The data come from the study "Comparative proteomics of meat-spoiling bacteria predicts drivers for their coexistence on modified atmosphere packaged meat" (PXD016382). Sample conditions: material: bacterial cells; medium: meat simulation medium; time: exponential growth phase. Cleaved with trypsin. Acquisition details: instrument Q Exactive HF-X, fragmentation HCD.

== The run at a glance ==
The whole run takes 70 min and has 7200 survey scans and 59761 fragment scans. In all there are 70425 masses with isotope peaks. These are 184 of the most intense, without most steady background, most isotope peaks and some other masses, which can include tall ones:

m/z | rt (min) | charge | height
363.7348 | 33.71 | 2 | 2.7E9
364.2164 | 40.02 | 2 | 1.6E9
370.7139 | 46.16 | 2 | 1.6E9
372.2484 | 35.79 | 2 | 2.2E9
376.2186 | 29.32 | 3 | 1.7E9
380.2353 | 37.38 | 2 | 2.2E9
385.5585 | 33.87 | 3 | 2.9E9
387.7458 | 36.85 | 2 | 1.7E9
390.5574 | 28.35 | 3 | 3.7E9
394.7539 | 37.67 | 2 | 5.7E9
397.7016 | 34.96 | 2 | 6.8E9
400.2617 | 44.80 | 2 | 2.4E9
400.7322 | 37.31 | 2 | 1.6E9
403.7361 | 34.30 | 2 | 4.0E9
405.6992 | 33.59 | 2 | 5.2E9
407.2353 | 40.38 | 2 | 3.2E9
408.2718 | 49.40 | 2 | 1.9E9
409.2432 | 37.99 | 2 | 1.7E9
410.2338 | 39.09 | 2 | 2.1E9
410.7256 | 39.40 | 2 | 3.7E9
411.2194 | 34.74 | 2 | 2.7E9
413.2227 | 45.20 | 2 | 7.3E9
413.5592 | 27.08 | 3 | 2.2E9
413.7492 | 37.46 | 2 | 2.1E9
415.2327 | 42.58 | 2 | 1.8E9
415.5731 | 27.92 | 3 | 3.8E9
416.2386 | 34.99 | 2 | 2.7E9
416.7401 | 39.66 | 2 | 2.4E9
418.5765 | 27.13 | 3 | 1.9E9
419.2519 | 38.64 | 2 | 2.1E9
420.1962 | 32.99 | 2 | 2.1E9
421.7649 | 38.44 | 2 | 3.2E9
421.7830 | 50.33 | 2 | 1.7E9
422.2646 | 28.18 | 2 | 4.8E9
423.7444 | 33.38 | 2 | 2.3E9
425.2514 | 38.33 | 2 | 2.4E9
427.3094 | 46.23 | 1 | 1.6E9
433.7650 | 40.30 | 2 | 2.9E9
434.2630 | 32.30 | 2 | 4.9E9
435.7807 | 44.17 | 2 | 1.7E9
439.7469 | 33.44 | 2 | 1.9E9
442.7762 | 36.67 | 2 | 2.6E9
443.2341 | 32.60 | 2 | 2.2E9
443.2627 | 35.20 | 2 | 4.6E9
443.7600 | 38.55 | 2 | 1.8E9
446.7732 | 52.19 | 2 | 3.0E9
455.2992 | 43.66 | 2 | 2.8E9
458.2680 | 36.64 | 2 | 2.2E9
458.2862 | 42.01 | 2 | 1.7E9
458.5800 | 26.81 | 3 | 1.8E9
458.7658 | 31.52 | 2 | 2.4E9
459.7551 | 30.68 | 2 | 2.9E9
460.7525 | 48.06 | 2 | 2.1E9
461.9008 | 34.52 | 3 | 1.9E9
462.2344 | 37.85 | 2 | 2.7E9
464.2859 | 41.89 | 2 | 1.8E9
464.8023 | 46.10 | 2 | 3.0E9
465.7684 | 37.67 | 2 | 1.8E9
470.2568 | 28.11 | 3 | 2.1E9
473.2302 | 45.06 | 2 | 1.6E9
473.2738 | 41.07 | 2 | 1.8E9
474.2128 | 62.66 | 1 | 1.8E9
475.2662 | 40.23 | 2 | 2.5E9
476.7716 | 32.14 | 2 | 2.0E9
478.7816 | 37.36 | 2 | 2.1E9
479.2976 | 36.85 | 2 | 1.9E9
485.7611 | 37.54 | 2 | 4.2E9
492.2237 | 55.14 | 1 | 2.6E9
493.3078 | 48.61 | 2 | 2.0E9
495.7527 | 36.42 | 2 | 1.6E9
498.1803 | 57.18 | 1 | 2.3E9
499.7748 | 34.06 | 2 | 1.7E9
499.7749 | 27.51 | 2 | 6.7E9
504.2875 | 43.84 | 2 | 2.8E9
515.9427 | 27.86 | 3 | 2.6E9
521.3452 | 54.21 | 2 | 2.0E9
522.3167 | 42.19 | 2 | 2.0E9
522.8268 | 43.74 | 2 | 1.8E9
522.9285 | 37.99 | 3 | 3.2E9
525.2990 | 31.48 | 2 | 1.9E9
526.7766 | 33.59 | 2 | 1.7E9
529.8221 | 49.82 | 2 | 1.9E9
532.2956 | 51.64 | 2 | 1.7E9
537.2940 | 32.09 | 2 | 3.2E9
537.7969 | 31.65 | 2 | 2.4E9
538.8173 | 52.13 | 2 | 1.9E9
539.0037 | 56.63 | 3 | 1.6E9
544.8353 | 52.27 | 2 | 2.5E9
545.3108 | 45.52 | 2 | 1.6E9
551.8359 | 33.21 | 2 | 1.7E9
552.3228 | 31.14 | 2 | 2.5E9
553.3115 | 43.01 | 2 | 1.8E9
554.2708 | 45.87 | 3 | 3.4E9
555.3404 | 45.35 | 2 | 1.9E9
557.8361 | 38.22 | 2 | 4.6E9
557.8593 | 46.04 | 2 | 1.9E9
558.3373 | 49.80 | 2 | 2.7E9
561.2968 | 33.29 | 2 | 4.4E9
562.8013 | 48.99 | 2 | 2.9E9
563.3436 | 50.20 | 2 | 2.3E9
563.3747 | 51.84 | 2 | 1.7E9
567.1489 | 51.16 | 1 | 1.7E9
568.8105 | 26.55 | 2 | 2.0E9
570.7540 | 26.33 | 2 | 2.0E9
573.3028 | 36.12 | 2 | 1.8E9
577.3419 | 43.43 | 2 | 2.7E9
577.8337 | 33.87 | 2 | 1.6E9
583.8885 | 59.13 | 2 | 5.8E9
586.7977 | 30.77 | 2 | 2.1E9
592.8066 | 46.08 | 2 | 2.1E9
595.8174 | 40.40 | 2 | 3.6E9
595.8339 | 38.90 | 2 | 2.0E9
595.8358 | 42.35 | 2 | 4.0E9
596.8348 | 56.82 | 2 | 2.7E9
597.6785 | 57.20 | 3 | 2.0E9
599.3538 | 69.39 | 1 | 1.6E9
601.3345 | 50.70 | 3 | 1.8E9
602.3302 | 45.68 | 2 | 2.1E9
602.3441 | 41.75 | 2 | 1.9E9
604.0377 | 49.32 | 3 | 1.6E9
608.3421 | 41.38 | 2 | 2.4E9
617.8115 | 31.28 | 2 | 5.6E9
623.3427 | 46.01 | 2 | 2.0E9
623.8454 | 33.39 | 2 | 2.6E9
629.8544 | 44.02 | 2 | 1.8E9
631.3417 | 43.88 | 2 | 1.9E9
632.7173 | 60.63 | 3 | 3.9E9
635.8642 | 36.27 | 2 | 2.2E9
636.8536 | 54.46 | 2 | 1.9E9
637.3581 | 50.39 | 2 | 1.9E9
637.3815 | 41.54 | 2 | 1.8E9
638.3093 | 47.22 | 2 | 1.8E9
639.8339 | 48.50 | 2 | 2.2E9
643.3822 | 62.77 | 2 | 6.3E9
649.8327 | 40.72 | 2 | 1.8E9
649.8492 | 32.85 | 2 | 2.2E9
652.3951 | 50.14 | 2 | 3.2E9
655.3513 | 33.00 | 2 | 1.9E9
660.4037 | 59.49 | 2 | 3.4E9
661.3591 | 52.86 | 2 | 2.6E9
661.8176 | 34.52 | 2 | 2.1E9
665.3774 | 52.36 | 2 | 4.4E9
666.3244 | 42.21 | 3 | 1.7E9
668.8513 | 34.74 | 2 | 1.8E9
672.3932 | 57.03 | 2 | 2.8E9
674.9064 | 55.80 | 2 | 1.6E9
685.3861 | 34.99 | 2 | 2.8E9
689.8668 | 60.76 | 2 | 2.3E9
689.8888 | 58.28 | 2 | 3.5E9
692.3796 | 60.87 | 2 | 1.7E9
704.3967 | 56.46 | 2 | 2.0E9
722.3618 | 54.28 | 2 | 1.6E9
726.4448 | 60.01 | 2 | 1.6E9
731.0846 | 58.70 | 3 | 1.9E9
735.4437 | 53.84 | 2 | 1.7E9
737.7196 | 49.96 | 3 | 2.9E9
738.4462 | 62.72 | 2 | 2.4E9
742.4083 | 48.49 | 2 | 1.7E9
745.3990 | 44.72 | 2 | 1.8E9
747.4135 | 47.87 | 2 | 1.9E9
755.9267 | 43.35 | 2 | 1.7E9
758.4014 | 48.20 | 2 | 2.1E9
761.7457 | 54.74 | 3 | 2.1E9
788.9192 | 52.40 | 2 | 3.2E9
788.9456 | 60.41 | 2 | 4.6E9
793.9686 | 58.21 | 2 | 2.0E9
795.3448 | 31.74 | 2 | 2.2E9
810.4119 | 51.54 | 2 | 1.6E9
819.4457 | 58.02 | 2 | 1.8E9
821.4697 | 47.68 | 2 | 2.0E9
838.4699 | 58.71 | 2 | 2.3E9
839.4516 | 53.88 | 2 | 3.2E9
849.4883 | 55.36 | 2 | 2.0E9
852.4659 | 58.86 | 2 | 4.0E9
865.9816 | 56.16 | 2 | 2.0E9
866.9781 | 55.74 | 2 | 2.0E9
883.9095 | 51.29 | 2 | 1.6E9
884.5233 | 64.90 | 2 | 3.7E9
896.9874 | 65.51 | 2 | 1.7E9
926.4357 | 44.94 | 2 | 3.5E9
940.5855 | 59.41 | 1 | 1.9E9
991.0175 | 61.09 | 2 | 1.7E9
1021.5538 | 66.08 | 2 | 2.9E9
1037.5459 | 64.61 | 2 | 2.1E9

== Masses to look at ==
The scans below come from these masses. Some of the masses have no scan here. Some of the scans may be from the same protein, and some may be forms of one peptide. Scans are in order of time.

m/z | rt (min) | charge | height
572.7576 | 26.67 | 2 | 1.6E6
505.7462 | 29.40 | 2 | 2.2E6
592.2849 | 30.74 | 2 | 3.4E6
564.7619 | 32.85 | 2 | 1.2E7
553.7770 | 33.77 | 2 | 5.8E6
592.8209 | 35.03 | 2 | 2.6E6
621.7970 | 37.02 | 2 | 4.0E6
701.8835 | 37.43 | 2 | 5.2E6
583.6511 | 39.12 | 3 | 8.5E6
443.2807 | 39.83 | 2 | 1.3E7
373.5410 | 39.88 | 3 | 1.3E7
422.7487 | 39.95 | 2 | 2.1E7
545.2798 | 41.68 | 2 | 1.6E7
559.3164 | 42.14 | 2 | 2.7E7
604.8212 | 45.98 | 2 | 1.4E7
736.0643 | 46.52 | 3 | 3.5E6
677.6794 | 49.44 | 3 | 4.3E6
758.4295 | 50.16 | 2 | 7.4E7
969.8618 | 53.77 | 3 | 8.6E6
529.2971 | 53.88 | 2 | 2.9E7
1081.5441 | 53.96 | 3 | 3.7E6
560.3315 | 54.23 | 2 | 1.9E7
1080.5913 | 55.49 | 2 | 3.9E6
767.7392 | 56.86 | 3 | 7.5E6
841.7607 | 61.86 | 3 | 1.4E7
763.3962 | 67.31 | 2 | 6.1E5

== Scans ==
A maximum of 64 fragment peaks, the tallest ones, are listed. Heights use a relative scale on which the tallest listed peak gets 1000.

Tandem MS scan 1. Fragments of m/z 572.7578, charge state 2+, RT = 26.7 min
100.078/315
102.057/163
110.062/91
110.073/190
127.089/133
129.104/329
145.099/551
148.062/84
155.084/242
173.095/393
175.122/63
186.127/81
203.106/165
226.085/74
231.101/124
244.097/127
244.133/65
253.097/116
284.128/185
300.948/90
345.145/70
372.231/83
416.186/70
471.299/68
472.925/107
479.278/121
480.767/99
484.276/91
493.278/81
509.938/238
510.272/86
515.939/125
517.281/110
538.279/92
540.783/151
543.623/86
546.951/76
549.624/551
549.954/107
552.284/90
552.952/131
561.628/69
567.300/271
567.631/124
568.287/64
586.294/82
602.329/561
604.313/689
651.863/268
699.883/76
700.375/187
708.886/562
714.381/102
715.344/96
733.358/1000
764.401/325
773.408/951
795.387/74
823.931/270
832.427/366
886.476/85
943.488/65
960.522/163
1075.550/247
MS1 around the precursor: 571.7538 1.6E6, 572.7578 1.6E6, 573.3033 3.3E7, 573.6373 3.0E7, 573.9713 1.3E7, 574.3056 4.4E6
Proposed sequence: TTM(ox)NEVYDR - 0.90
Source protein: 6-phospho-beta-glucosidase (CNY62_04775, A0A1D2KK68)
What each peak is:
| m/z | ion |
|---|---|
| 175.122 | y1 |
| 552.284 | y4 |
| 203.106 | b2 |

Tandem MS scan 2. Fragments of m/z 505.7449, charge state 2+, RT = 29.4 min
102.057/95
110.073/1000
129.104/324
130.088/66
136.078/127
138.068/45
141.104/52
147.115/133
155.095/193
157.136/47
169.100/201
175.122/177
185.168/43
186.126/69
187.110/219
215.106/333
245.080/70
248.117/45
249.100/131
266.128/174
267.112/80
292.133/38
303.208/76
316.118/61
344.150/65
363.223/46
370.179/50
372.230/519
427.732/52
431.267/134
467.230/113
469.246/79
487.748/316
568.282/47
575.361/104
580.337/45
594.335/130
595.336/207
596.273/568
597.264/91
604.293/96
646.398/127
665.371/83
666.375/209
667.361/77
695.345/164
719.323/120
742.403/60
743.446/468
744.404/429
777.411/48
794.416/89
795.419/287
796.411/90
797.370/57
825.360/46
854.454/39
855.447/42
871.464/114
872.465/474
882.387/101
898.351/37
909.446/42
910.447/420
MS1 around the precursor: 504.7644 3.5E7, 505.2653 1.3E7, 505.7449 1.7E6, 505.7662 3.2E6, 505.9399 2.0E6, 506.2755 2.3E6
Proposed sequence: KYN(deam)GWADR - 0.60
Source protein: 6-phospho-beta-glucosidase (CNY62_04775, A0A1D2KK68), if the peptide is right
What each peak is:
| m/z | ion |
|---|---|
| 175.122 | y1 |
| 604.293 | y5 |
| 719.323 | y6 |
| 882.387 | y7 |
| 344.150 | y3-NH3 |
| 136.078 | Imm-Y |

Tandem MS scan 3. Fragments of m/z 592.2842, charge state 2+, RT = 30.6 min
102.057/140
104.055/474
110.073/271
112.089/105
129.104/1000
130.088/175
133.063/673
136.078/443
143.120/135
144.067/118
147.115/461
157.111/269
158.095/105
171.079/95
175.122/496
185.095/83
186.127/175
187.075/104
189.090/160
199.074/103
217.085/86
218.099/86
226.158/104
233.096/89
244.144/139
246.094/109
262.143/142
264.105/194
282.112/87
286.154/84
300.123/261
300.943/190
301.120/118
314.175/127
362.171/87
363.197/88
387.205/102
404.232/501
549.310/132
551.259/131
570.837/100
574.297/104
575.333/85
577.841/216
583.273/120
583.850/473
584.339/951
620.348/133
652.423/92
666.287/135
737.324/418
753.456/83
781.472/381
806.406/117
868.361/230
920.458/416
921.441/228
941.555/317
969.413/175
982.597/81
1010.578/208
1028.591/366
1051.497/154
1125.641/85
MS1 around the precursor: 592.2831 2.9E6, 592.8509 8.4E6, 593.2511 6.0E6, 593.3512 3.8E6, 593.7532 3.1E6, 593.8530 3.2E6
Proposed sequence: KYASVAGENMN - 0.99
Source protein: Cytochrome bb' ubiquinol oxidase (Subunit I) (cydA, A0A1D2KF79)
What each peak is:
| m/z | ion |
|---|---|
| 133.063 | y1 |
| 264.105 | y2 |
| 549.310 | b5 |
| 620.348 | b6 |
| 806.406 | b8 |
| 920.458 | b9 |
| 1051.497 | b10 |
| 246.094 | y2-H2O |
| 583.273 | parent-H2O(2+) |
| 301.120 | internal GEN |
| 102.057 | Imm-E |
| 104.055 | Imm-M |
| 136.078 | Imm-Y |

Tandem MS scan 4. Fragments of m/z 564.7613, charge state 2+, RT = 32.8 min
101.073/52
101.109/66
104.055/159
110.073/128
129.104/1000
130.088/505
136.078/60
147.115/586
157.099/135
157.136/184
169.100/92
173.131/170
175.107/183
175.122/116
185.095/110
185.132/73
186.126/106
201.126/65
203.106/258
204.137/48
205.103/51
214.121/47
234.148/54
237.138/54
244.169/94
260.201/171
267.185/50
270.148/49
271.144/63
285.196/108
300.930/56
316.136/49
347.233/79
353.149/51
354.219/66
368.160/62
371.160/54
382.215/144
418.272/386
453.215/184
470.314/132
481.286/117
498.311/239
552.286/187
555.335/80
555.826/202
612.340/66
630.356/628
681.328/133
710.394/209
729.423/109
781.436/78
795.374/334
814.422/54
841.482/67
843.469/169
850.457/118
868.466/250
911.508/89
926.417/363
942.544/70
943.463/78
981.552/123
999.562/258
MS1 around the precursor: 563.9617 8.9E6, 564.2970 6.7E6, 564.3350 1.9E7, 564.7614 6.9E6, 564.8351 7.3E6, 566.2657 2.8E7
Relative to scan 1, this peptide measures about 15.99 Da lighter. Recurring here: scan 1's b2, y1 and y4.
Proposed sequence: TTMNEVYDR - 0.99
Source protein: 6-phospho-beta-glucosidase (CNY62_04775, A0A1D2KK68)
What each peak is:
| m/z | ion |
|---|---|
| 175.122 | y1 |
| 453.215 | y3 |
| 552.286 | y4 |
| 681.328 | y5 |
| 795.374 | y6 |
| 926.417 | y7 |
| 203.106 | b2 |
| 185.095 | b2-H2O |
| 316.136 | b3-H2O |
| 104.055 | Imm-M |
| 136.078 | Imm-Y |

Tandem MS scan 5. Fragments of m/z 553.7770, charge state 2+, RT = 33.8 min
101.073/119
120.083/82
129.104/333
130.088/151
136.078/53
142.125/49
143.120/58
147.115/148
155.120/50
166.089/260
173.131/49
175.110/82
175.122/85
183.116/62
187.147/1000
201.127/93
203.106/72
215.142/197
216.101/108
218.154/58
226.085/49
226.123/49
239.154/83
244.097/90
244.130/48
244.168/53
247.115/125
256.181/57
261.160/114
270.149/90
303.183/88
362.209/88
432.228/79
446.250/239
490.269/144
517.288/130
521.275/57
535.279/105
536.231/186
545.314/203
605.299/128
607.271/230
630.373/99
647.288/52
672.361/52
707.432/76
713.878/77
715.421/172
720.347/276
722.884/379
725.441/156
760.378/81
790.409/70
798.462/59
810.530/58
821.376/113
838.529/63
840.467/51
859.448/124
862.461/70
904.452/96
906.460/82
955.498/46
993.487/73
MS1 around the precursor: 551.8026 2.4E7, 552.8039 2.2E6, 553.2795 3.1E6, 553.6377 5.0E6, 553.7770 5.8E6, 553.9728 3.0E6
Proposed sequence: NEM(ox)GILEQR with an M+1 precursor - 0.90
Source protein: Heat-inducible transcription repressor HrcA (hrcA, A0A1D2JWR9)
What each peak is:
| m/z | ion |
|---|---|
| 175.122 | y1 |
| 303.183 | y2 |
| 432.228 | y3 |
| 545.314 | y4 |
| 715.421 | y6 |
| 862.461 | y7 |
| 244.097 | b2 |
| 798.462 | y7-CH4SO |
| 226.085 | b2-H2O |
| 216.101 | a2 |
| 521.275 | parent-CH4SO(2+) |
| 101.073 | Imm-Q |

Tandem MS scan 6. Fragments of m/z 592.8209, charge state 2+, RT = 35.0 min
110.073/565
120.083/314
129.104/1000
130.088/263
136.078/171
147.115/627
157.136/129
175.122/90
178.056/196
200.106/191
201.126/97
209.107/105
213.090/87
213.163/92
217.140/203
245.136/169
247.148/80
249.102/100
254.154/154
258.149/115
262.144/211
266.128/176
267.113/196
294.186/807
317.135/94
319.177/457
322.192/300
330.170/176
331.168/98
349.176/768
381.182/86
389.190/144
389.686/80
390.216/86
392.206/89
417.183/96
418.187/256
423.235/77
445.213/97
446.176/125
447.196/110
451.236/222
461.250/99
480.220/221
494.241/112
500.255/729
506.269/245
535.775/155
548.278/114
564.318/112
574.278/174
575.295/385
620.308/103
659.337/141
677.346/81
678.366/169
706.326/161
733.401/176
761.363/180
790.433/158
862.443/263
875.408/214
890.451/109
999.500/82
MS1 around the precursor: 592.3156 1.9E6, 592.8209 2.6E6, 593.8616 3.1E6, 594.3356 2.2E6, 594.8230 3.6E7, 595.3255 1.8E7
Proposed sequence: LAHEINPDFK with an M+1 precursor - 0.99
Source protein: 6-phospho-beta-glucosidase (CNY62_04775, A0A1D2KK68)
What each peak is:
| m/z | ion |
|---|---|
| 147.115 | y1 |
| 294.186 | y2 |
| 506.269 | y4 |
| 620.308 | y5 |
| 733.401 | y6 |
| 862.443 | y7 |
| 999.500 | y8 |
| 500.255 | y8(2+) |
| 535.775 | y9(2+) |
| 322.192 | b3 |
| 451.236 | b4 |
| 564.318 | b5 |
| 678.366 | b6 |
| 890.451 | b8 |
| 129.104 | y1-H2O |
| 130.088 | y1-NH3 |
| 157.136 | a2 |
| 494.241 | internal HEIN |
| 110.073 | Imm-H |
| 120.083 | Imm-F |

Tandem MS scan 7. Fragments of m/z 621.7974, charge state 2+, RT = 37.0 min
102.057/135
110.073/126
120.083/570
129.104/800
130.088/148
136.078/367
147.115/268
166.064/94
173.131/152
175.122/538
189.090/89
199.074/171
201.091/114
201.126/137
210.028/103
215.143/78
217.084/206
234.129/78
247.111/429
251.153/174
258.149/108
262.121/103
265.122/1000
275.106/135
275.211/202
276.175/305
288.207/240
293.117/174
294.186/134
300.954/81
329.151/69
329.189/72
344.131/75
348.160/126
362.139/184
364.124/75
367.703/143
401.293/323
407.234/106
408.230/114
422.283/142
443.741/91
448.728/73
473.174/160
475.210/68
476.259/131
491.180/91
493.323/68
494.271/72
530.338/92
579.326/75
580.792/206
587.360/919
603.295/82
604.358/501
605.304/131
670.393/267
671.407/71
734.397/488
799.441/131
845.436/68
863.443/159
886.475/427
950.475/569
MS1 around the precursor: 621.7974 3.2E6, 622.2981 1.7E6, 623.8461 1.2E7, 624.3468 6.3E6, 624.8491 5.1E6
Proposed sequence: EYSEM(ox)GELIR - 0.99
Source protein: Heat-inducible transcription repressor HrcA (hrcA, A0A1D2JWR9)
What each peak is:
| m/z | ion |
|---|---|
| 175.122 | y1 |
| 288.207 | y2 |
| 401.293 | y3 |
| 530.338 | y4 |
| 587.360 | y5 |
| 294.186 | y5(2+) |
| 734.397 | y6 |
| 367.703 | y6(2+) |
| 863.443 | y7 |
| 950.475 | y8 |
| 293.117 | b2 |
| 799.441 | y7-CH4SO |
| 845.436 | y7-H2O |
| 886.475 | y8-CH4SO |
| 275.106 | b2-H2O |
| 362.139 | b3-H2O |
| 491.180 | b4-H2O |
| 102.057 | a1 |
| 265.122 | a2 |
| 189.090 | internal SE-CO |
| 199.074 | internal SE-H2O |
| 217.084 | internal SE |
| 364.124 | internal SEM(ox) |
| 136.078 | Imm-Y |

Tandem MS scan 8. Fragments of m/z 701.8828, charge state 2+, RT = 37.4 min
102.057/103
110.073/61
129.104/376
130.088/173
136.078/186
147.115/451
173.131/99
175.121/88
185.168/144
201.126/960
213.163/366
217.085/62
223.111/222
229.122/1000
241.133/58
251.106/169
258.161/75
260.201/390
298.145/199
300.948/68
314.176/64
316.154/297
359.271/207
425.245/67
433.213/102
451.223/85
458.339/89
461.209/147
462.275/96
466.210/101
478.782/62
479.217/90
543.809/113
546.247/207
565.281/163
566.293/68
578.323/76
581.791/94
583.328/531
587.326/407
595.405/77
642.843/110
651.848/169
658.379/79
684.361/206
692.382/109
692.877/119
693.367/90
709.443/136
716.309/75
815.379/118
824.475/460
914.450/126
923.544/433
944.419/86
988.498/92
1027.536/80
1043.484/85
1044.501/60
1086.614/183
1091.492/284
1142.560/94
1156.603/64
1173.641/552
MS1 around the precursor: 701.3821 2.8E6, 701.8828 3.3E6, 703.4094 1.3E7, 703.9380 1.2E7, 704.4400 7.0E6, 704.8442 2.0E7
Proposed sequence: VESYVDNHVVLK with an M+1 precursor - 0.99
Source protein: Fatty acid biosynthesis transcriptional regulator (fapR, A0A1D2LRS4)
What each peak is:
| m/z | ion |
|---|---|
| 147.115 | y1 |
| 260.201 | y2 |
| 359.271 | y3 |
| 458.339 | y4 |
| 595.405 | y5 |
| 709.443 | y6 |
| 824.475 | y7 |
| 923.544 | y8 |
| 462.275 | y8(2+) |
| 1086.614 | y9 |
| 543.809 | y9(2+) |
| 1173.641 | y10 |
| 587.326 | y10(2+) |
| 651.848 | y11(2+) |
| 229.122 | b2 |
| 316.154 | b3 |
| 479.217 | b4 |
| 944.419 | b8 |
| 1043.484 | b9 |
| 1142.560 | b10 |
| 129.104 | y1-H2O |
| 130.088 | y1-NH3 |
| 578.323 | y10-H2O(2+) |
| 642.843 | y11-H2O(2+) |
| 298.145 | b3-H2O |
| 461.209 | b4-H2O |
| 201.126 | a2 |
| 451.223 | a4 |
| 692.382 | parent-H2O(2+) |
| 185.168 | internal VL-CO |
| 213.163 | internal VL |
| 217.085 | internal ES |
| 223.111 | internal SY-CO |
| 251.106 | internal SY |
| 466.210 | internal VDNH |
| 102.057 | Imm-E |
| 110.073 | Imm-H |
| 136.078 | Imm-Y |
| 692.877 | parent-H2O(2+) 13C |

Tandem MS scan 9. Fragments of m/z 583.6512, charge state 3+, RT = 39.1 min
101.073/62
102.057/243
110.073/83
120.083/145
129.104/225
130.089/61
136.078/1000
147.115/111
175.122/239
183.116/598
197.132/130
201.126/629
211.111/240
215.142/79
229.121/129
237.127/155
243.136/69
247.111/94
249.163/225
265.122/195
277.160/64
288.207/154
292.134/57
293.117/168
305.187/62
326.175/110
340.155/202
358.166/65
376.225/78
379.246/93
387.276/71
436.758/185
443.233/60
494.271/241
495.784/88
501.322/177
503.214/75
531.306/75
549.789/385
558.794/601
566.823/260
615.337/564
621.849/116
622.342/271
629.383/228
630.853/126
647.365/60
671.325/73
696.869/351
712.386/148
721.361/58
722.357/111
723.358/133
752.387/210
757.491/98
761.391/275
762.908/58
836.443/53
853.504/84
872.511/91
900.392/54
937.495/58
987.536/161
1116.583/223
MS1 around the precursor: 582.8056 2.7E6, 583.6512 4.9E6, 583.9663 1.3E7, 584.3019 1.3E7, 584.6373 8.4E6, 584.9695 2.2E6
Proposed sequence: (pyro)-QLTYQAAHHQLVASAK - 0.99
Source protein: 6-phospho-beta-glucosidase (CNY62_04775, A0A1D2KK68)
What each peak is:
| m/z | ion |
|---|---|
| 147.115 | y1 |
| 305.187 | y3 |
| 376.225 | y4 |
| 853.504 | y8 |
| 495.784 | y9(2+) |
| 531.306 | y10(2+) |
| 566.823 | y11(2+) |
| 630.853 | y12(2+) |
| 712.386 | y13(2+) |
| 762.908 | y14(2+) |
| 326.175 | b3 |
| 129.104 | y1-H2O |
| 130.089 | y1-NH3 |
| 201.126 | y2-NH3 |
| 621.849 | y12-H2O(2+) |
| 622.342 | y12-NH3(2+) |
| 197.132 | a2 |
| 101.073 | Imm-Q |
| 110.073 | Imm-H |
| 136.078 | Imm-Y |
Probably co-isolated: EVEYIEDDKQNVIR/3 at m/z 583.97, with y1 175.122, b2 229.121, y2 288.207, b3 358.166, y3 387.276, y4 501.322, y5 629.383, y7 872.511, y8 987.536, y9 1116.583

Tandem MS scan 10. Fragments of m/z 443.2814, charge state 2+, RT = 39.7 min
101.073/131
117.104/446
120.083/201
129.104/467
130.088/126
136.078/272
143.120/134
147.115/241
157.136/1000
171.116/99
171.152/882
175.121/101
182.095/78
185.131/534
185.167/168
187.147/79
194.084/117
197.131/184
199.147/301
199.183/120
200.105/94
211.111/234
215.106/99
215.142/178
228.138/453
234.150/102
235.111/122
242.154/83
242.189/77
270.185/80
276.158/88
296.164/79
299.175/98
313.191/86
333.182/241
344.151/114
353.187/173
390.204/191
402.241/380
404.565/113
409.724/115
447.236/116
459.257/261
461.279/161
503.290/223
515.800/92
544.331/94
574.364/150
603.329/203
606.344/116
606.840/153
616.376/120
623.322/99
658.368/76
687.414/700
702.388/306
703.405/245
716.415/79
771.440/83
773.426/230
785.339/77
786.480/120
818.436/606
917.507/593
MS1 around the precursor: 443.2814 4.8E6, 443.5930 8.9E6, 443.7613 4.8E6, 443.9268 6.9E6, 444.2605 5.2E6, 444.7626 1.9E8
Proposed sequence: VVAILNEK - 0.99
Source protein: Heat-inducible transcription repressor HrcA (hrcA, A0A1D2JWR9)
What each peak is:
| m/z | ion |
|---|---|
| 147.115 | y1 |
| 276.158 | y2 |
| 390.204 | y3 |
| 503.290 | y4 |
| 616.376 | y5 |
| 687.414 | y6 |
| 786.480 | y7 |
| 199.147 | b2 |
| 270.185 | b3 |
| 129.104 | y1-H2O |
| 130.088 | y1-NH3 |
| 171.152 | a2 |
| 242.189 | a3 |
Probably co-isolated: VQAIVDELKGEK/3 at m/z 443.59, with b2 228.138, b3 299.175, y3 333.182, y4 461.279, y5 574.364, y6 703.405, y7 818.436, y8 917.507

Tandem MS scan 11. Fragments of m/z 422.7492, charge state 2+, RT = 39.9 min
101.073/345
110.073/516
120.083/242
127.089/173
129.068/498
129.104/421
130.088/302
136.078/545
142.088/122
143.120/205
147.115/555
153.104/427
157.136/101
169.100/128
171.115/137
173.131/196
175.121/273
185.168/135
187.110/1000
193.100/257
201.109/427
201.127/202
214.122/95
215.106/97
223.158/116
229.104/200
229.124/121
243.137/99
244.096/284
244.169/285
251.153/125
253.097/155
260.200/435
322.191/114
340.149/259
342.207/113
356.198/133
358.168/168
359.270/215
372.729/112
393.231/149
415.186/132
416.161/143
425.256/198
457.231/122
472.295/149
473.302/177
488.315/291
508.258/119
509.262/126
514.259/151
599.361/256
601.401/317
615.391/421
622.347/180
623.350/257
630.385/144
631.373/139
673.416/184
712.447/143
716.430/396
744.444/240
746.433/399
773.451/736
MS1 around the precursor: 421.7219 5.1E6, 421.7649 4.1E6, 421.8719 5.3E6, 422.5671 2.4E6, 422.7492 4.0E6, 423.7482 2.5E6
Proposed sequence: AGDLEVLK - 0.99
Source protein: 6-phospho-beta-glucosidase (CNY62_04775, A0A1D2KK68)
What each peak is:
| m/z | ion |
|---|---|
| 147.115 | y1 |
| 260.200 | y2 |
| 359.270 | y3 |
| 488.315 | y4 |
| 601.401 | y5 |
| 716.430 | y6 |
| 773.451 | y7 |
| 129.068 | b2 |
| 244.096 | b3 |
| 129.104 | y1-H2O |
| 130.088 | y1-NH3 |
| 101.073 | a2 |
| 342.207 | internal LEV |
| 358.168 | internal DLE |
| 415.186 | internal GDLE |

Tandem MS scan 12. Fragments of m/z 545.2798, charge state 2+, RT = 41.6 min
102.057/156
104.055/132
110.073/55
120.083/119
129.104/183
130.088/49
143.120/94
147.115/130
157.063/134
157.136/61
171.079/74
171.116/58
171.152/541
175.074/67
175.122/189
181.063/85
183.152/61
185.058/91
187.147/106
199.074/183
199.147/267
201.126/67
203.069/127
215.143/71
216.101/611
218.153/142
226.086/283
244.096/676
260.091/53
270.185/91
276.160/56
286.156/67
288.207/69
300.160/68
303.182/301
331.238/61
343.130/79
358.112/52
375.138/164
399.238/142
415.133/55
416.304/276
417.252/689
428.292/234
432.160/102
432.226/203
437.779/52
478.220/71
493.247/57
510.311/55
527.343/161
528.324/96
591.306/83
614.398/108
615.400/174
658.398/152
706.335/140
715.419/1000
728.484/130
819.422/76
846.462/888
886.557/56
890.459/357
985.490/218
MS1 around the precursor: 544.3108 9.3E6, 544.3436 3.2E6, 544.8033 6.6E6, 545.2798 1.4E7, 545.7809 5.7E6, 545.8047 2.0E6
Proposed sequence: NEMGILEQR - 0.99
Source protein: Heat-inducible transcription repressor HrcA (hrcA, A0A1D2JWR9)
What each peak is:
| m/z | ion |
|---|---|
| 175.122 | y1 |
| 303.182 | y2 |
| 432.226 | y3 |
| 658.398 | y5 |
| 715.419 | y6 |
| 846.462 | y7 |
| 244.096 | b2 |
| 375.138 | b3 |
| 432.160 | b4 |
| 286.156 | y2-NH3 |
| 226.086 | b2-H2O |
| 358.112 | b3-NH3 |
| 415.133 | b4-NH3 |
| 216.101 | a2 |
| 143.120 | internal GI-CO |
| 171.116 | internal GI |
| 102.057 | Imm-E |
| 104.055 | Imm-M |
Probably co-isolated: VVAIDISDEK/2 at m/z 544.80, with y1 147.115, b2 199.147, b3 270.185, y2 276.160, y4 478.220, y5 591.306, y6 706.335, y7 819.422, y8 890.459

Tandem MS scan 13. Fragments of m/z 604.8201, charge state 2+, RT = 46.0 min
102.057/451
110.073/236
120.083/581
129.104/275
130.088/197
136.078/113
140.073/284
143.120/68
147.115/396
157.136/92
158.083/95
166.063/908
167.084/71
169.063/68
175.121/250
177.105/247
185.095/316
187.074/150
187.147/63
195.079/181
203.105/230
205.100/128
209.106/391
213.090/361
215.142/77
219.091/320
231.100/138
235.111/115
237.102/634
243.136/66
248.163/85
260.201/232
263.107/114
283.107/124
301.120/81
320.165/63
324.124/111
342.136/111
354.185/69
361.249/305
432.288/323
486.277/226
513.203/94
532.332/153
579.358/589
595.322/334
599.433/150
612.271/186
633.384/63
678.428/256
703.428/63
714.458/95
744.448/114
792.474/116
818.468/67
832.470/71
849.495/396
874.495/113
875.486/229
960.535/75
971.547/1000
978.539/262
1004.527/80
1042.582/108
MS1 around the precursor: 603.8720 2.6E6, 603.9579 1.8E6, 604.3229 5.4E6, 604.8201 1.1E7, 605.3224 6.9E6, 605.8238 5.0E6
Proposed sequence: ETEGNVFATLK - 0.99
Source protein: 6-phospho-beta-glucosidase (CNY62_04775, A0A1D2KK68)
What each peak is:
| m/z | ion |
|---|---|
| 147.115 | y1 |
| 260.201 | y2 |
| 361.249 | y3 |
| 432.288 | y4 |
| 579.358 | y5 |
| 678.428 | y6 |
| 792.474 | y7 |
| 849.495 | y8 |
| 978.539 | y9 |
| 231.100 | b2 |
| 129.104 | y1-H2O |
| 130.088 | y1-NH3 |
| 832.470 | y8-NH3 |
| 960.535 | y9-H2O |
| 213.090 | b2-H2O |
| 342.136 | b3-H2O |
| 513.203 | b5-H2O |
| 612.271 | b6-H2O |
| 102.057 | a1 |
| 203.105 | a2 |
| 283.107 | internal EGN-H2O |
| 301.120 | internal EGN |
| 320.165 | internal FAT |
| 120.083 | Imm-F |

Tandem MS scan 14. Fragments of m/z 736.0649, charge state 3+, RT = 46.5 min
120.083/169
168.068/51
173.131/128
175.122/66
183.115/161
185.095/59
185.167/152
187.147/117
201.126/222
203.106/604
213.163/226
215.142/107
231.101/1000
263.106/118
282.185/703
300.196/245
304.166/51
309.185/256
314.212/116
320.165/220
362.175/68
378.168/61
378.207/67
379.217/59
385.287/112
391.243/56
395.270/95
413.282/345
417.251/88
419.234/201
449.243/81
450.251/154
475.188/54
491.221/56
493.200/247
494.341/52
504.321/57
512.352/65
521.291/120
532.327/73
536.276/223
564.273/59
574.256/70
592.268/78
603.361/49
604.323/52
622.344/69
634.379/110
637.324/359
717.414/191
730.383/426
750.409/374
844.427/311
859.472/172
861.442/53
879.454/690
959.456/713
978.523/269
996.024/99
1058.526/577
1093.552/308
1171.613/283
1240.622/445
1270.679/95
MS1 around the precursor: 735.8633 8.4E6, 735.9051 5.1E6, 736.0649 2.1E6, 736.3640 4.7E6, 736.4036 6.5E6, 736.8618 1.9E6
Proposed sequence: unidentified

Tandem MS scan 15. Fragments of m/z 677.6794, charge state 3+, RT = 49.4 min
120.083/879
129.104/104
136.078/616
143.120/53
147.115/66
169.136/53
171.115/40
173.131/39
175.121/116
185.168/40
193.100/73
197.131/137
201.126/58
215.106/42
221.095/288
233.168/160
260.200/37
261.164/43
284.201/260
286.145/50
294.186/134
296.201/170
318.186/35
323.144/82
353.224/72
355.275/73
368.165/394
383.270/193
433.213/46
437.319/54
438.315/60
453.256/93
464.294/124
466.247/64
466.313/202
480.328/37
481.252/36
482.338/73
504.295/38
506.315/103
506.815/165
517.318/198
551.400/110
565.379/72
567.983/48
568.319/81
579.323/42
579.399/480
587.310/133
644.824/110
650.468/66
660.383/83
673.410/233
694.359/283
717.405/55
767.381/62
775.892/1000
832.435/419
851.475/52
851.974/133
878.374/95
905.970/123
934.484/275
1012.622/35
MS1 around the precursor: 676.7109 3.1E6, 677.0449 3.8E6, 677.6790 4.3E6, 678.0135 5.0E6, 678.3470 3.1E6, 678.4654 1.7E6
Proposed sequence: YGFIYVDRDNDGVGTLAR - 0.99
Source protein: 6-phospho-beta-glucosidase (CNY62_04775, A0A1D2KK68)
What each peak is:
| m/z | ion |
|---|---|
| 175.121 | y1 |
| 517.318 | y5 |
| 673.410 | y7 |
| 587.310 | y11(2+) |
| 644.824 | y12(2+) |
| 694.359 | y13(2+) |
| 775.892 | y14(2+) |
| 832.435 | y15(2+) |
| 905.970 | y16(2+) |
| 934.484 | y17(2+) |
| 221.095 | b2 |
| 368.165 | b3 |
| 481.252 | b4 |
| 767.381 | y14-NH3(2+) |
| 193.100 | a2 |
| 453.256 | a4 |
| 215.106 | internal VD |
| 233.168 | internal FI-CO |
| 261.164 | internal FI |
| 318.186 | internal GFI |
| 120.083 | Imm-F |
| 136.078 | Imm-Y |

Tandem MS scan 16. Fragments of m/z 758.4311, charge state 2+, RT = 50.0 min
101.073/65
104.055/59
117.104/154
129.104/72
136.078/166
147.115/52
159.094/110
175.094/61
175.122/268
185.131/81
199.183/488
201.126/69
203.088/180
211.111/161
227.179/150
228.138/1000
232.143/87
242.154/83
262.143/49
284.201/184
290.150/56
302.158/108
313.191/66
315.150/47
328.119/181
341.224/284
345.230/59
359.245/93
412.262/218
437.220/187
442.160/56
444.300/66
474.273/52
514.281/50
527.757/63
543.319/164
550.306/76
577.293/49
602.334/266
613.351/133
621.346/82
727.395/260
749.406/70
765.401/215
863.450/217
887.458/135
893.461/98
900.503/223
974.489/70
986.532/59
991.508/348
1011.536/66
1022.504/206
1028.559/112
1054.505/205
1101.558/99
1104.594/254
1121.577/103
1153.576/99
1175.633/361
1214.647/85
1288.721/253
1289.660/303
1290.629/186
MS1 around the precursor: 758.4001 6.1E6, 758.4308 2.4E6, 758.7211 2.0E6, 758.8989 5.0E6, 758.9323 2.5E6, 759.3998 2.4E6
Proposed sequence: VQIAIQNQAIFDR - 0.99
Source protein: UPF0237 protein BTBSAS_10169 (BTBSAS_10169, A0A1D2LM79)
What each peak is:
| m/z | ion |
|---|---|
| 175.122 | y1 |
| 290.150 | y2 |
| 437.220 | y3 |
| 550.306 | y4 |
| 621.346 | y5 |
| 749.406 | y6 |
| 863.450 | y7 |
| 991.508 | y8 |
| 1104.594 | y9 |
| 1175.633 | y10 |
| 1288.721 | y11 |
| 228.138 | b2 |
| 341.224 | b3 |
| 412.262 | b4 |
| 974.489 | y8-NH3 |
| 211.111 | b2-NH3 |
| 313.191 | internal QIA |
| 101.073 | Imm-Q |
Probably co-isolated: SRGNVVNPDDVVEQYGADALR/3 at m/z 758.72, with y3 359.245, y4 474.273, b5 514.281, y6 602.334, b6 613.351, b7 727.395, y7 765.401, y8 893.461, y9 1022.504, b10 1054.505, y10 1121.577, b11 1153.576

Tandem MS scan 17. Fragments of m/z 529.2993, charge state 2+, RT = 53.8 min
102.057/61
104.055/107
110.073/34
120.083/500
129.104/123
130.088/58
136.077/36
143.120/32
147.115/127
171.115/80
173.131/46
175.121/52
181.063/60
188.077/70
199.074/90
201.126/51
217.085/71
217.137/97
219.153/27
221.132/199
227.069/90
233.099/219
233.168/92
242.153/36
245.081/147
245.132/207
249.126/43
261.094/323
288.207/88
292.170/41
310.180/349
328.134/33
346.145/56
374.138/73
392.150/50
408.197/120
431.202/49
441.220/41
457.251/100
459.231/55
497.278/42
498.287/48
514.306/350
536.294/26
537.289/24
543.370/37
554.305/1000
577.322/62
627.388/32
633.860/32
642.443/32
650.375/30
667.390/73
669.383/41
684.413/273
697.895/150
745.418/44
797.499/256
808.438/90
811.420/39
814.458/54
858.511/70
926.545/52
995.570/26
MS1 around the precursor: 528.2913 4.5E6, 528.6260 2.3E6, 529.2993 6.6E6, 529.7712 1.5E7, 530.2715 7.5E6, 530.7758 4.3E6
Proposed sequence: MEIGIPELR - 0.99
Source protein: Fatty acid biosynthesis transcriptional regulator (fapR, A0A1D2LRS4)
What each peak is:
| m/z | ion |
|---|---|
| 175.121 | y1 |
| 288.207 | y2 |
| 514.306 | y4 |
| 627.388 | y5 |
| 684.413 | y6 |
| 797.499 | y7 |
| 926.545 | y8 |
| 261.094 | b2 |
| 431.202 | b4 |
| 497.278 | y4-NH3 |
| 667.390 | y6-NH3 |
| 233.099 | a2 |
| 102.057 | Imm-E |
| 104.055 | Imm-M |
Probably co-isolated: EDFIPFYK/2 at m/z 529.77, with y1 147.115, b2 245.081, y2 310.180, b3 392.150, y3 457.251, y4 554.305, y6 814.458

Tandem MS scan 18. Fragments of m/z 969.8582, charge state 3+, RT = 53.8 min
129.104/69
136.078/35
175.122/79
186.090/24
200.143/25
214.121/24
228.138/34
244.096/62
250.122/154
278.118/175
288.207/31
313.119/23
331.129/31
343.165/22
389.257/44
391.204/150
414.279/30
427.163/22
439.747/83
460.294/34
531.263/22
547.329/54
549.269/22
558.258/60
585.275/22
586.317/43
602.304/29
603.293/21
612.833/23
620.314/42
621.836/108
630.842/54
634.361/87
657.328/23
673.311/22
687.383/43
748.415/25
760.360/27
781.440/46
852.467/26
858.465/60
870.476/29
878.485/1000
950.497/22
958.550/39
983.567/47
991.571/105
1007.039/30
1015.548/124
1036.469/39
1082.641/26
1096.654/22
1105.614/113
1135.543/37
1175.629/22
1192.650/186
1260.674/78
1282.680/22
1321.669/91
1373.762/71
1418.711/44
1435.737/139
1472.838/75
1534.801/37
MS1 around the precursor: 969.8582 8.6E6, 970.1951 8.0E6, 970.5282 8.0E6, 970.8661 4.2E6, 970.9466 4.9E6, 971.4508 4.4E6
Proposed sequence: NYIGTAKPIGSSALVNESNLPFSSATIR - 0.99
Source protein: Heat-inducible transcription repressor HrcA (hrcA, A0A1D2JWR9)
What each peak is:
| m/z | ion |
|---|---|
| 175.122 | y1 |
| 288.207 | y2 |
| 389.257 | y3 |
| 460.294 | y4 |
| 547.329 | y5 |
| 634.361 | y6 |
| 878.485 | y8 |
| 439.747 | y8(2+) |
| 991.571 | y9 |
| 1105.614 | y10 |
| 1192.650 | y11 |
| 1435.737 | y13 |
| 1534.801 | y14 |
| 278.118 | b2 |
| 391.204 | b3 |
| 549.269 | b5 |
| 620.314 | b6 |
| 748.415 | b7 |
| 958.550 | b9 |
| 1260.674 | b13 |
| 630.842 | b13(2+) |
| 1373.762 | b14 |
| 687.383 | b14(2+) |
| 1472.838 | b15 |
| 858.465 | b17(2+) |
| 1015.548 | b20(2+) |
| 1175.629 | y11-NH3 |
| 1418.711 | y13-NH3 |
| 531.263 | b5-H2O |
| 602.304 | b6-H2O |
| 586.317 | b12-H2O(2+) |
| 621.836 | b13-H2O(2+) |
| 950.497 | b19-NH3(2+) |
| 1007.039 | b20-NH3(2+) |
| 250.122 | a2 |
| 200.143 | internal AK |
| 214.121 | internal VN |
| 228.138 | internal NL |
| 244.096 | internal NE |
| 313.119 | internal NES-H2O |
| 331.129 | internal NES |
| 343.165 | internal VNE |
| 136.078 | Imm-Y |

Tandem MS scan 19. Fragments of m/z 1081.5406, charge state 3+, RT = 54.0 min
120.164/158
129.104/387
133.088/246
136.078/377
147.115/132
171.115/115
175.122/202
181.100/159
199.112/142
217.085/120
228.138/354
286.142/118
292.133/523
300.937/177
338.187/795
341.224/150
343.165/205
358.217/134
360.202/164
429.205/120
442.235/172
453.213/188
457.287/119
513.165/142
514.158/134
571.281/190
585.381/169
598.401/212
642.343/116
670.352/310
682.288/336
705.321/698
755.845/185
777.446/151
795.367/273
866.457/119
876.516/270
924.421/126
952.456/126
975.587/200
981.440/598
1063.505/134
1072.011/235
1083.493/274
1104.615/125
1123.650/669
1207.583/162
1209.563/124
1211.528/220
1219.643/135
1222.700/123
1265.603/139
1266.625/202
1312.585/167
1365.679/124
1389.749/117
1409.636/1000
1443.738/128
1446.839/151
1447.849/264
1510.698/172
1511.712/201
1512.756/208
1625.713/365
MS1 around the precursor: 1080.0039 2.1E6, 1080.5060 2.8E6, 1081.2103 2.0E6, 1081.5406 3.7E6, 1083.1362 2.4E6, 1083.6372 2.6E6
Proposed sequence: YQKPLFVVEN(deam)GLGAVDTPTETGEINDDYR with an M+1 precursor - 0.90
Source protein: 6-phospho-beta-glucosidase (CNY62_04775, A0A1D2KK68)
What each peak is:
| m/z | ion |
|---|---|
| 175.122 | y1 |
| 338.187 | y2 |
| 453.213 | y3 |
| 682.288 | y5 |
| 795.367 | y6 |
| 924.421 | y7 |
| 981.440 | y8 |
| 1211.528 | y10 |
| 1312.585 | y11 |
| 1409.636 | y12 |
| 705.321 | y12(2+) |
| 1510.698 | y13 |
| 755.845 | y13(2+) |
| 1625.713 | y14 |
| 292.133 | b2 |
| 777.446 | b6 |
| 876.516 | b7 |
| 975.587 | b8 |
| 1104.615 | b9 |
| 1219.643 | b10 |
| 1389.749 | b12 |
| 866.457 | b16(2+) |
| 171.115 | internal GL |
| 181.100 | internal TP-H2O |
| 199.112 | internal TP |
| 217.085 | internal DT |
| 228.138 | internal IN |
| 286.142 | internal N(deam)GL |
| 341.224 | internal LGAV |
| 343.165 | internal IND |
| 358.217 | internal PLF |
| 429.205 | internal TPTE |
| 457.287 | internal PLFV |
| 136.078 | Imm-Y |
| 1511.712 | y13 13C |

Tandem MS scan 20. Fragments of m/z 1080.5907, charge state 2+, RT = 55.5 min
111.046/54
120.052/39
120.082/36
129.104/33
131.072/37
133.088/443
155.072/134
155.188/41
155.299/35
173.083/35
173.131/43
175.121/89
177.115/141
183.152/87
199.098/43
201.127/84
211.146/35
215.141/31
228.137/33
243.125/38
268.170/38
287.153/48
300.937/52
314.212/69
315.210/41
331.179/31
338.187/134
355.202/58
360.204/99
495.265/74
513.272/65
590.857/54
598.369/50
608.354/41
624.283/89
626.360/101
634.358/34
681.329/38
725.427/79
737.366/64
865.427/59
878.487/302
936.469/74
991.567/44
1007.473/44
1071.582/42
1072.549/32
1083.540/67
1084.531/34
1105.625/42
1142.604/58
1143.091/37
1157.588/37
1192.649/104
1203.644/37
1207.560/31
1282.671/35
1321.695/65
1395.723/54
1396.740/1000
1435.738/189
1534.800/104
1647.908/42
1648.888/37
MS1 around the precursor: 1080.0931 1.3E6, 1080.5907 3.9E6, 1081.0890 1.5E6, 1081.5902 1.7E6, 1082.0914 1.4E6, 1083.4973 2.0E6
Relative to scan 18, the neutral mass is about 747.39 Da lighter. Shared peaks include scan 18's y1, y6, y8, y9, y10, y11, y13 and y14.
Proposed sequence: PIGSSALVNESNLPFSSATIR - 0.99
Source protein: Heat-inducible transcription repressor HrcA (hrcA, A0A1D2JWR9)
What each peak is:
| m/z | ion |
|---|---|
| 175.121 | y1 |
| 634.358 | y6 |
| 878.487 | y8 |
| 991.567 | y9 |
| 1105.625 | y10 |
| 1192.649 | y11 |
| 1321.695 | y12 |
| 1435.738 | y13 |
| 1534.800 | y14 |
| 1647.908 | y15 |
| 211.146 | b2 |
| 268.170 | b3 |
| 355.202 | b4 |
| 513.272 | b6 |
| 626.360 | b7 |
| 725.427 | b8 |
| 1282.671 | b13 |
| 495.265 | b6-H2O |
| 608.354 | b7-H2O |
| 183.152 | a2 |
| 1071.582 | parent-H2O(2+) |
| 120.082 | Imm-F |

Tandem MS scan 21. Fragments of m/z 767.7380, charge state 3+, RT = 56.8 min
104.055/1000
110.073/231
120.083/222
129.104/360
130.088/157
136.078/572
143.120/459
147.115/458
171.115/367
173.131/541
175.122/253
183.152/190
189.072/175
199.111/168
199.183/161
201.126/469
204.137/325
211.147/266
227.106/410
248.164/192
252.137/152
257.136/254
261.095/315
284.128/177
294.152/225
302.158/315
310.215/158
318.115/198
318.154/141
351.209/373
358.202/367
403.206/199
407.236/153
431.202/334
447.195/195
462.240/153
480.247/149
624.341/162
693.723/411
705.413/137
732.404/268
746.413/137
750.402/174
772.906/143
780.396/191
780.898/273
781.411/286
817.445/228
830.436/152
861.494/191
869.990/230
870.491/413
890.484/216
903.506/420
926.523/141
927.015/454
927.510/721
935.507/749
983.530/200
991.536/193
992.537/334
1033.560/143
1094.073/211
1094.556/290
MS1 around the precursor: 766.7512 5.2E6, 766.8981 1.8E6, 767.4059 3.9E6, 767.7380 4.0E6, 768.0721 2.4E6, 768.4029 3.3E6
Proposed sequence: LGMEPLVTINHFDTPVELM(ox)K with an M+1 precursor - 0.90
Source protein: 6-phospho-beta-glucosidase (CNY62_04775, A0A1D2KK68)
What each peak is:
| m/z | ion |
|---|---|
| 147.115 | y1 |
| 294.152 | y2 |
| 407.236 | y3 |
| 732.404 | y6 |
| 780.898 | y13(2+) |
| 830.436 | y14(2+) |
| 935.507 | y16(2+) |
| 171.115 | b2 |
| 302.158 | b3 |
| 431.202 | b4 |
| 129.104 | y1-H2O |
| 130.088 | y1-NH3 |
| 903.506 | y16-CH4SO(2+) |
| 143.120 | a2 |
| 403.206 | a4 |
| 310.215 | internal PLV |
| 318.115 | internal GME |
| 104.055 | Imm-M |
| 110.073 | Imm-H |
| 120.083 | Imm-F |

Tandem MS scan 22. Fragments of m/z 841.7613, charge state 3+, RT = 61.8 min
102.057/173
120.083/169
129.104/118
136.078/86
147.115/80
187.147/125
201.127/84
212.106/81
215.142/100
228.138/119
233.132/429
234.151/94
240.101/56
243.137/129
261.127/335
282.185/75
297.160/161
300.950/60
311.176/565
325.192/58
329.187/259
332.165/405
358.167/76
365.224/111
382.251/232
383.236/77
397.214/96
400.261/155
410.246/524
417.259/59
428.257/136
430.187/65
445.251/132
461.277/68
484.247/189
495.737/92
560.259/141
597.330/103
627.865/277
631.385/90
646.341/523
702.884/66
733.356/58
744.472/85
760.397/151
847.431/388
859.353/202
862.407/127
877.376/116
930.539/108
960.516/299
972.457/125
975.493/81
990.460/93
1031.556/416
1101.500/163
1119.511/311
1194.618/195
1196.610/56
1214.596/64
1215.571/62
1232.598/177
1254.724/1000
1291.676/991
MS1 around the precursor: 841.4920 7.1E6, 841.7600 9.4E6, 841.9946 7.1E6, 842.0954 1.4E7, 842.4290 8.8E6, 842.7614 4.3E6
Proposed sequence: EQKNDFDLEIPYALSYLSYSK - 0.99
Source protein: Cytochrome bb' ubiquinol oxidase (Subunit I) (cydA, A0A1D2KF79)
What each peak is:
| m/z | ion |
|---|---|
| 147.115 | y1 |
| 234.151 | y2 |
| 397.214 | y3 |
| 484.247 | y4 |
| 597.330 | y5 |
| 760.397 | y6 |
| 847.431 | y7 |
| 960.516 | y8 |
| 1031.556 | y9 |
| 1194.618 | y10 |
| 1291.676 | y11 |
| 646.341 | y11(2+) |
| 702.884 | y12(2+) |
| 877.376 | b7 |
| 990.460 | b8 |
| 495.737 | b8(2+) |
| 1119.511 | b9 |
| 560.259 | b9(2+) |
| 1232.598 | b10 |
| 129.104 | y1-H2O |
| 240.101 | b2-H2O |
| 430.187 | b7-H2O(2+) |
| 972.457 | b8-H2O |
| 1101.500 | b9-H2O |
| 1214.596 | b10-H2O |
| 1215.571 | b10-NH3 |
| 102.057 | a1 |
| 201.127 | internal LS |
| 215.142 | internal LE-CO |
| 233.132 | internal PY-CO |
| 243.137 | internal LE |
| 261.127 | internal PY |
| 332.165 | internal PYA |
| 358.167 | internal DLE |
| 445.251 | internal IPYA |
| 120.083 | Imm-F |
| 136.078 | Imm-Y |
Probably co-isolated: GGLTVPNLADLGLSNIK/2 at m/z 841.49, with b3 228.138, b4 329.187, b5 428.257, y4 461.277, y6 631.385, y7 744.472, y9 930.539, y12 1254.724

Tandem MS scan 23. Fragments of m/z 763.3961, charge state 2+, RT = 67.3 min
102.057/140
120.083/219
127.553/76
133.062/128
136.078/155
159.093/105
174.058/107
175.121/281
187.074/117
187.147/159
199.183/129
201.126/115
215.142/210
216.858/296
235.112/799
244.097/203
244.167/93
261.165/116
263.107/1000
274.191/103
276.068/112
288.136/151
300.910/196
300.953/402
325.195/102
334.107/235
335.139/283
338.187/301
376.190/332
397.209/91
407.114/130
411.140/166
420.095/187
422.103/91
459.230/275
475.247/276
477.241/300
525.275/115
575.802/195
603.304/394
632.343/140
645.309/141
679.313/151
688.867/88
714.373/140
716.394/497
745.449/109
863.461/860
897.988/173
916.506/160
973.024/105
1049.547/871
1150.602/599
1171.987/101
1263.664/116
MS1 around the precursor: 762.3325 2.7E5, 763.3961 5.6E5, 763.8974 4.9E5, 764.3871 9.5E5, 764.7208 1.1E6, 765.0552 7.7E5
Proposed sequence: DFLTWFLQHYR - 0.99
Source protein: IDEAL domain-containing protein (CNY62_09900, A0A291BZS6)
What each peak is:
| m/z | ion |
|---|---|
| 175.121 | y1 |
| 338.187 | y2 |
| 475.247 | y3 |
| 603.304 | y4 |
| 716.394 | y5 |
| 863.461 | y6 |
| 1049.547 | y7 |
| 525.275 | y7(2+) |
| 1150.602 | y8 |
| 575.802 | y8(2+) |
| 1263.664 | y9 |
| 632.343 | y9(2+) |
| 263.107 | b2 |
| 376.190 | b3 |
| 477.241 | b4 |
| 459.230 | b4-H2O |
| 645.309 | b5-H2O |
| 235.112 | a2 |
| 187.147 | internal LT-CO |
| 215.142 | internal LT |
| 261.165 | internal FL |
| 288.136 | internal TW |
| 120.083 | Imm-F |
| 136.078 | Imm-Y |
| 159.093 | Imm-W |

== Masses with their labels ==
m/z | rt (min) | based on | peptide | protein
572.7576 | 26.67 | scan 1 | TTM(ox)NEVYDR | 6-phospho-beta-glucosidase (A0A1D2KK68)
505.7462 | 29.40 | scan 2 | KYN(deam)GWADR (uncertain) | 6-phospho-beta-glucosidase (A0A1D2KK68), if the peptide is right
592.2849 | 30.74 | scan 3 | KYASVAGENMN | cydA
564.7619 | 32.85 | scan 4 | TTMNEVYDR | 6-phospho-beta-glucosidase (A0A1D2KK68)
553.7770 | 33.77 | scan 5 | NEM(ox)GILEQR with an M+1 precursor | hrcA
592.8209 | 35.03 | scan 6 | LAHEINPDFK with an M+1 precursor | 6-phospho-beta-glucosidase (A0A1D2KK68)
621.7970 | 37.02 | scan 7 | EYSEM(ox)GELIR | hrcA
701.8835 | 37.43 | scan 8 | VESYVDNHVVLK with an M+1 precursor | fapR
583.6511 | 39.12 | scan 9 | (pyro)-QLTYQAAHHQLVASAK | 6-phospho-beta-glucosidase (A0A1D2KK68)
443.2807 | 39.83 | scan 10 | VVAILNEK | hrcA
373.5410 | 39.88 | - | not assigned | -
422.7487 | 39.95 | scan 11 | AGDLEVLK | 6-phospho-beta-glucosidase (A0A1D2KK68)
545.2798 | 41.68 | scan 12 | NEMGILEQR | hrcA
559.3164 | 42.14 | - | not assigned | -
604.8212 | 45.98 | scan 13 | ETEGNVFATLK | 6-phospho-beta-glucosidase (A0A1D2KK68)
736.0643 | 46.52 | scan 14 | not assigned | -
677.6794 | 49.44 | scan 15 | YGFIYVDRDNDGVGTLAR | 6-phospho-beta-glucosidase (A0A1D2KK68)
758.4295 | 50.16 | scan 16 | VQIAIQNQAIFDR | UPF0237 protein BTBSAS_10169 (A0A1D2LM79)
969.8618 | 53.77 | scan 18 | NYIGTAKPIGSSALVNESNLPFSSATIR | hrcA
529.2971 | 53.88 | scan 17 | MEIGIPELR | fapR
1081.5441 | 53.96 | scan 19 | YQKPLFVVEN(deam)GLGAVDTPTETGEINDDYR with an M+1 precursor | 6-phospho-beta-glucosidase (A0A1D2KK68)
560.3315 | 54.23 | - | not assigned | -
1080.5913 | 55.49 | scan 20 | PIGSSALVNESNLPFSSATIR | hrcA
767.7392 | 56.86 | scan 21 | LGMEPLVTINHFDTPVELM(ox)K with an M+1 precursor | 6-phospho-beta-glucosidase (A0A1D2KK68)
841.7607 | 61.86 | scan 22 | EQKNDFDLEIPYALSYLSYSK | cydA
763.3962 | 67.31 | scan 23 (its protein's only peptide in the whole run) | DFLTWFLQHYR | IDEAL domain-containing protein (A0A291BZS6) (rests on one peptide)

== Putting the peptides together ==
- Scans 1, 4, 6, 9, 11, 13, 15, 19 and 21: 8 peptides of 6-phospho-beta-glucosidase (CNY62_04775, A0A1D2KK68). These scans cover residues 125-144, 205-220, 224-233, 294-301, 327-337, 357-394 and 438-455 of its 483 residues. Scan 2 may belong here too.
- Scans 3 and 22: 2 peptides of Cytochrome bb' ubiquinol oxidase (Subunit I) (cydA, A0A1D2KF79). These scans cover residues 276-296 and 314-324 of its 472 residues.
- Scans 5, 7, 10, 12, 18 and 20: 5 peptides of Heat-inducible transcription repressor HrcA (hrcA, A0A1D2JWR9). These scans cover residues 16-52, 99-108 and 177-184 of its 348 residues.
- Scans 8 and 17: 2 peptides of Fatty acid biosynthesis transcriptional regulator (fapR, A0A1D2LRS4). These scans cover residues 44-52 and 167-178 of its 191 residues.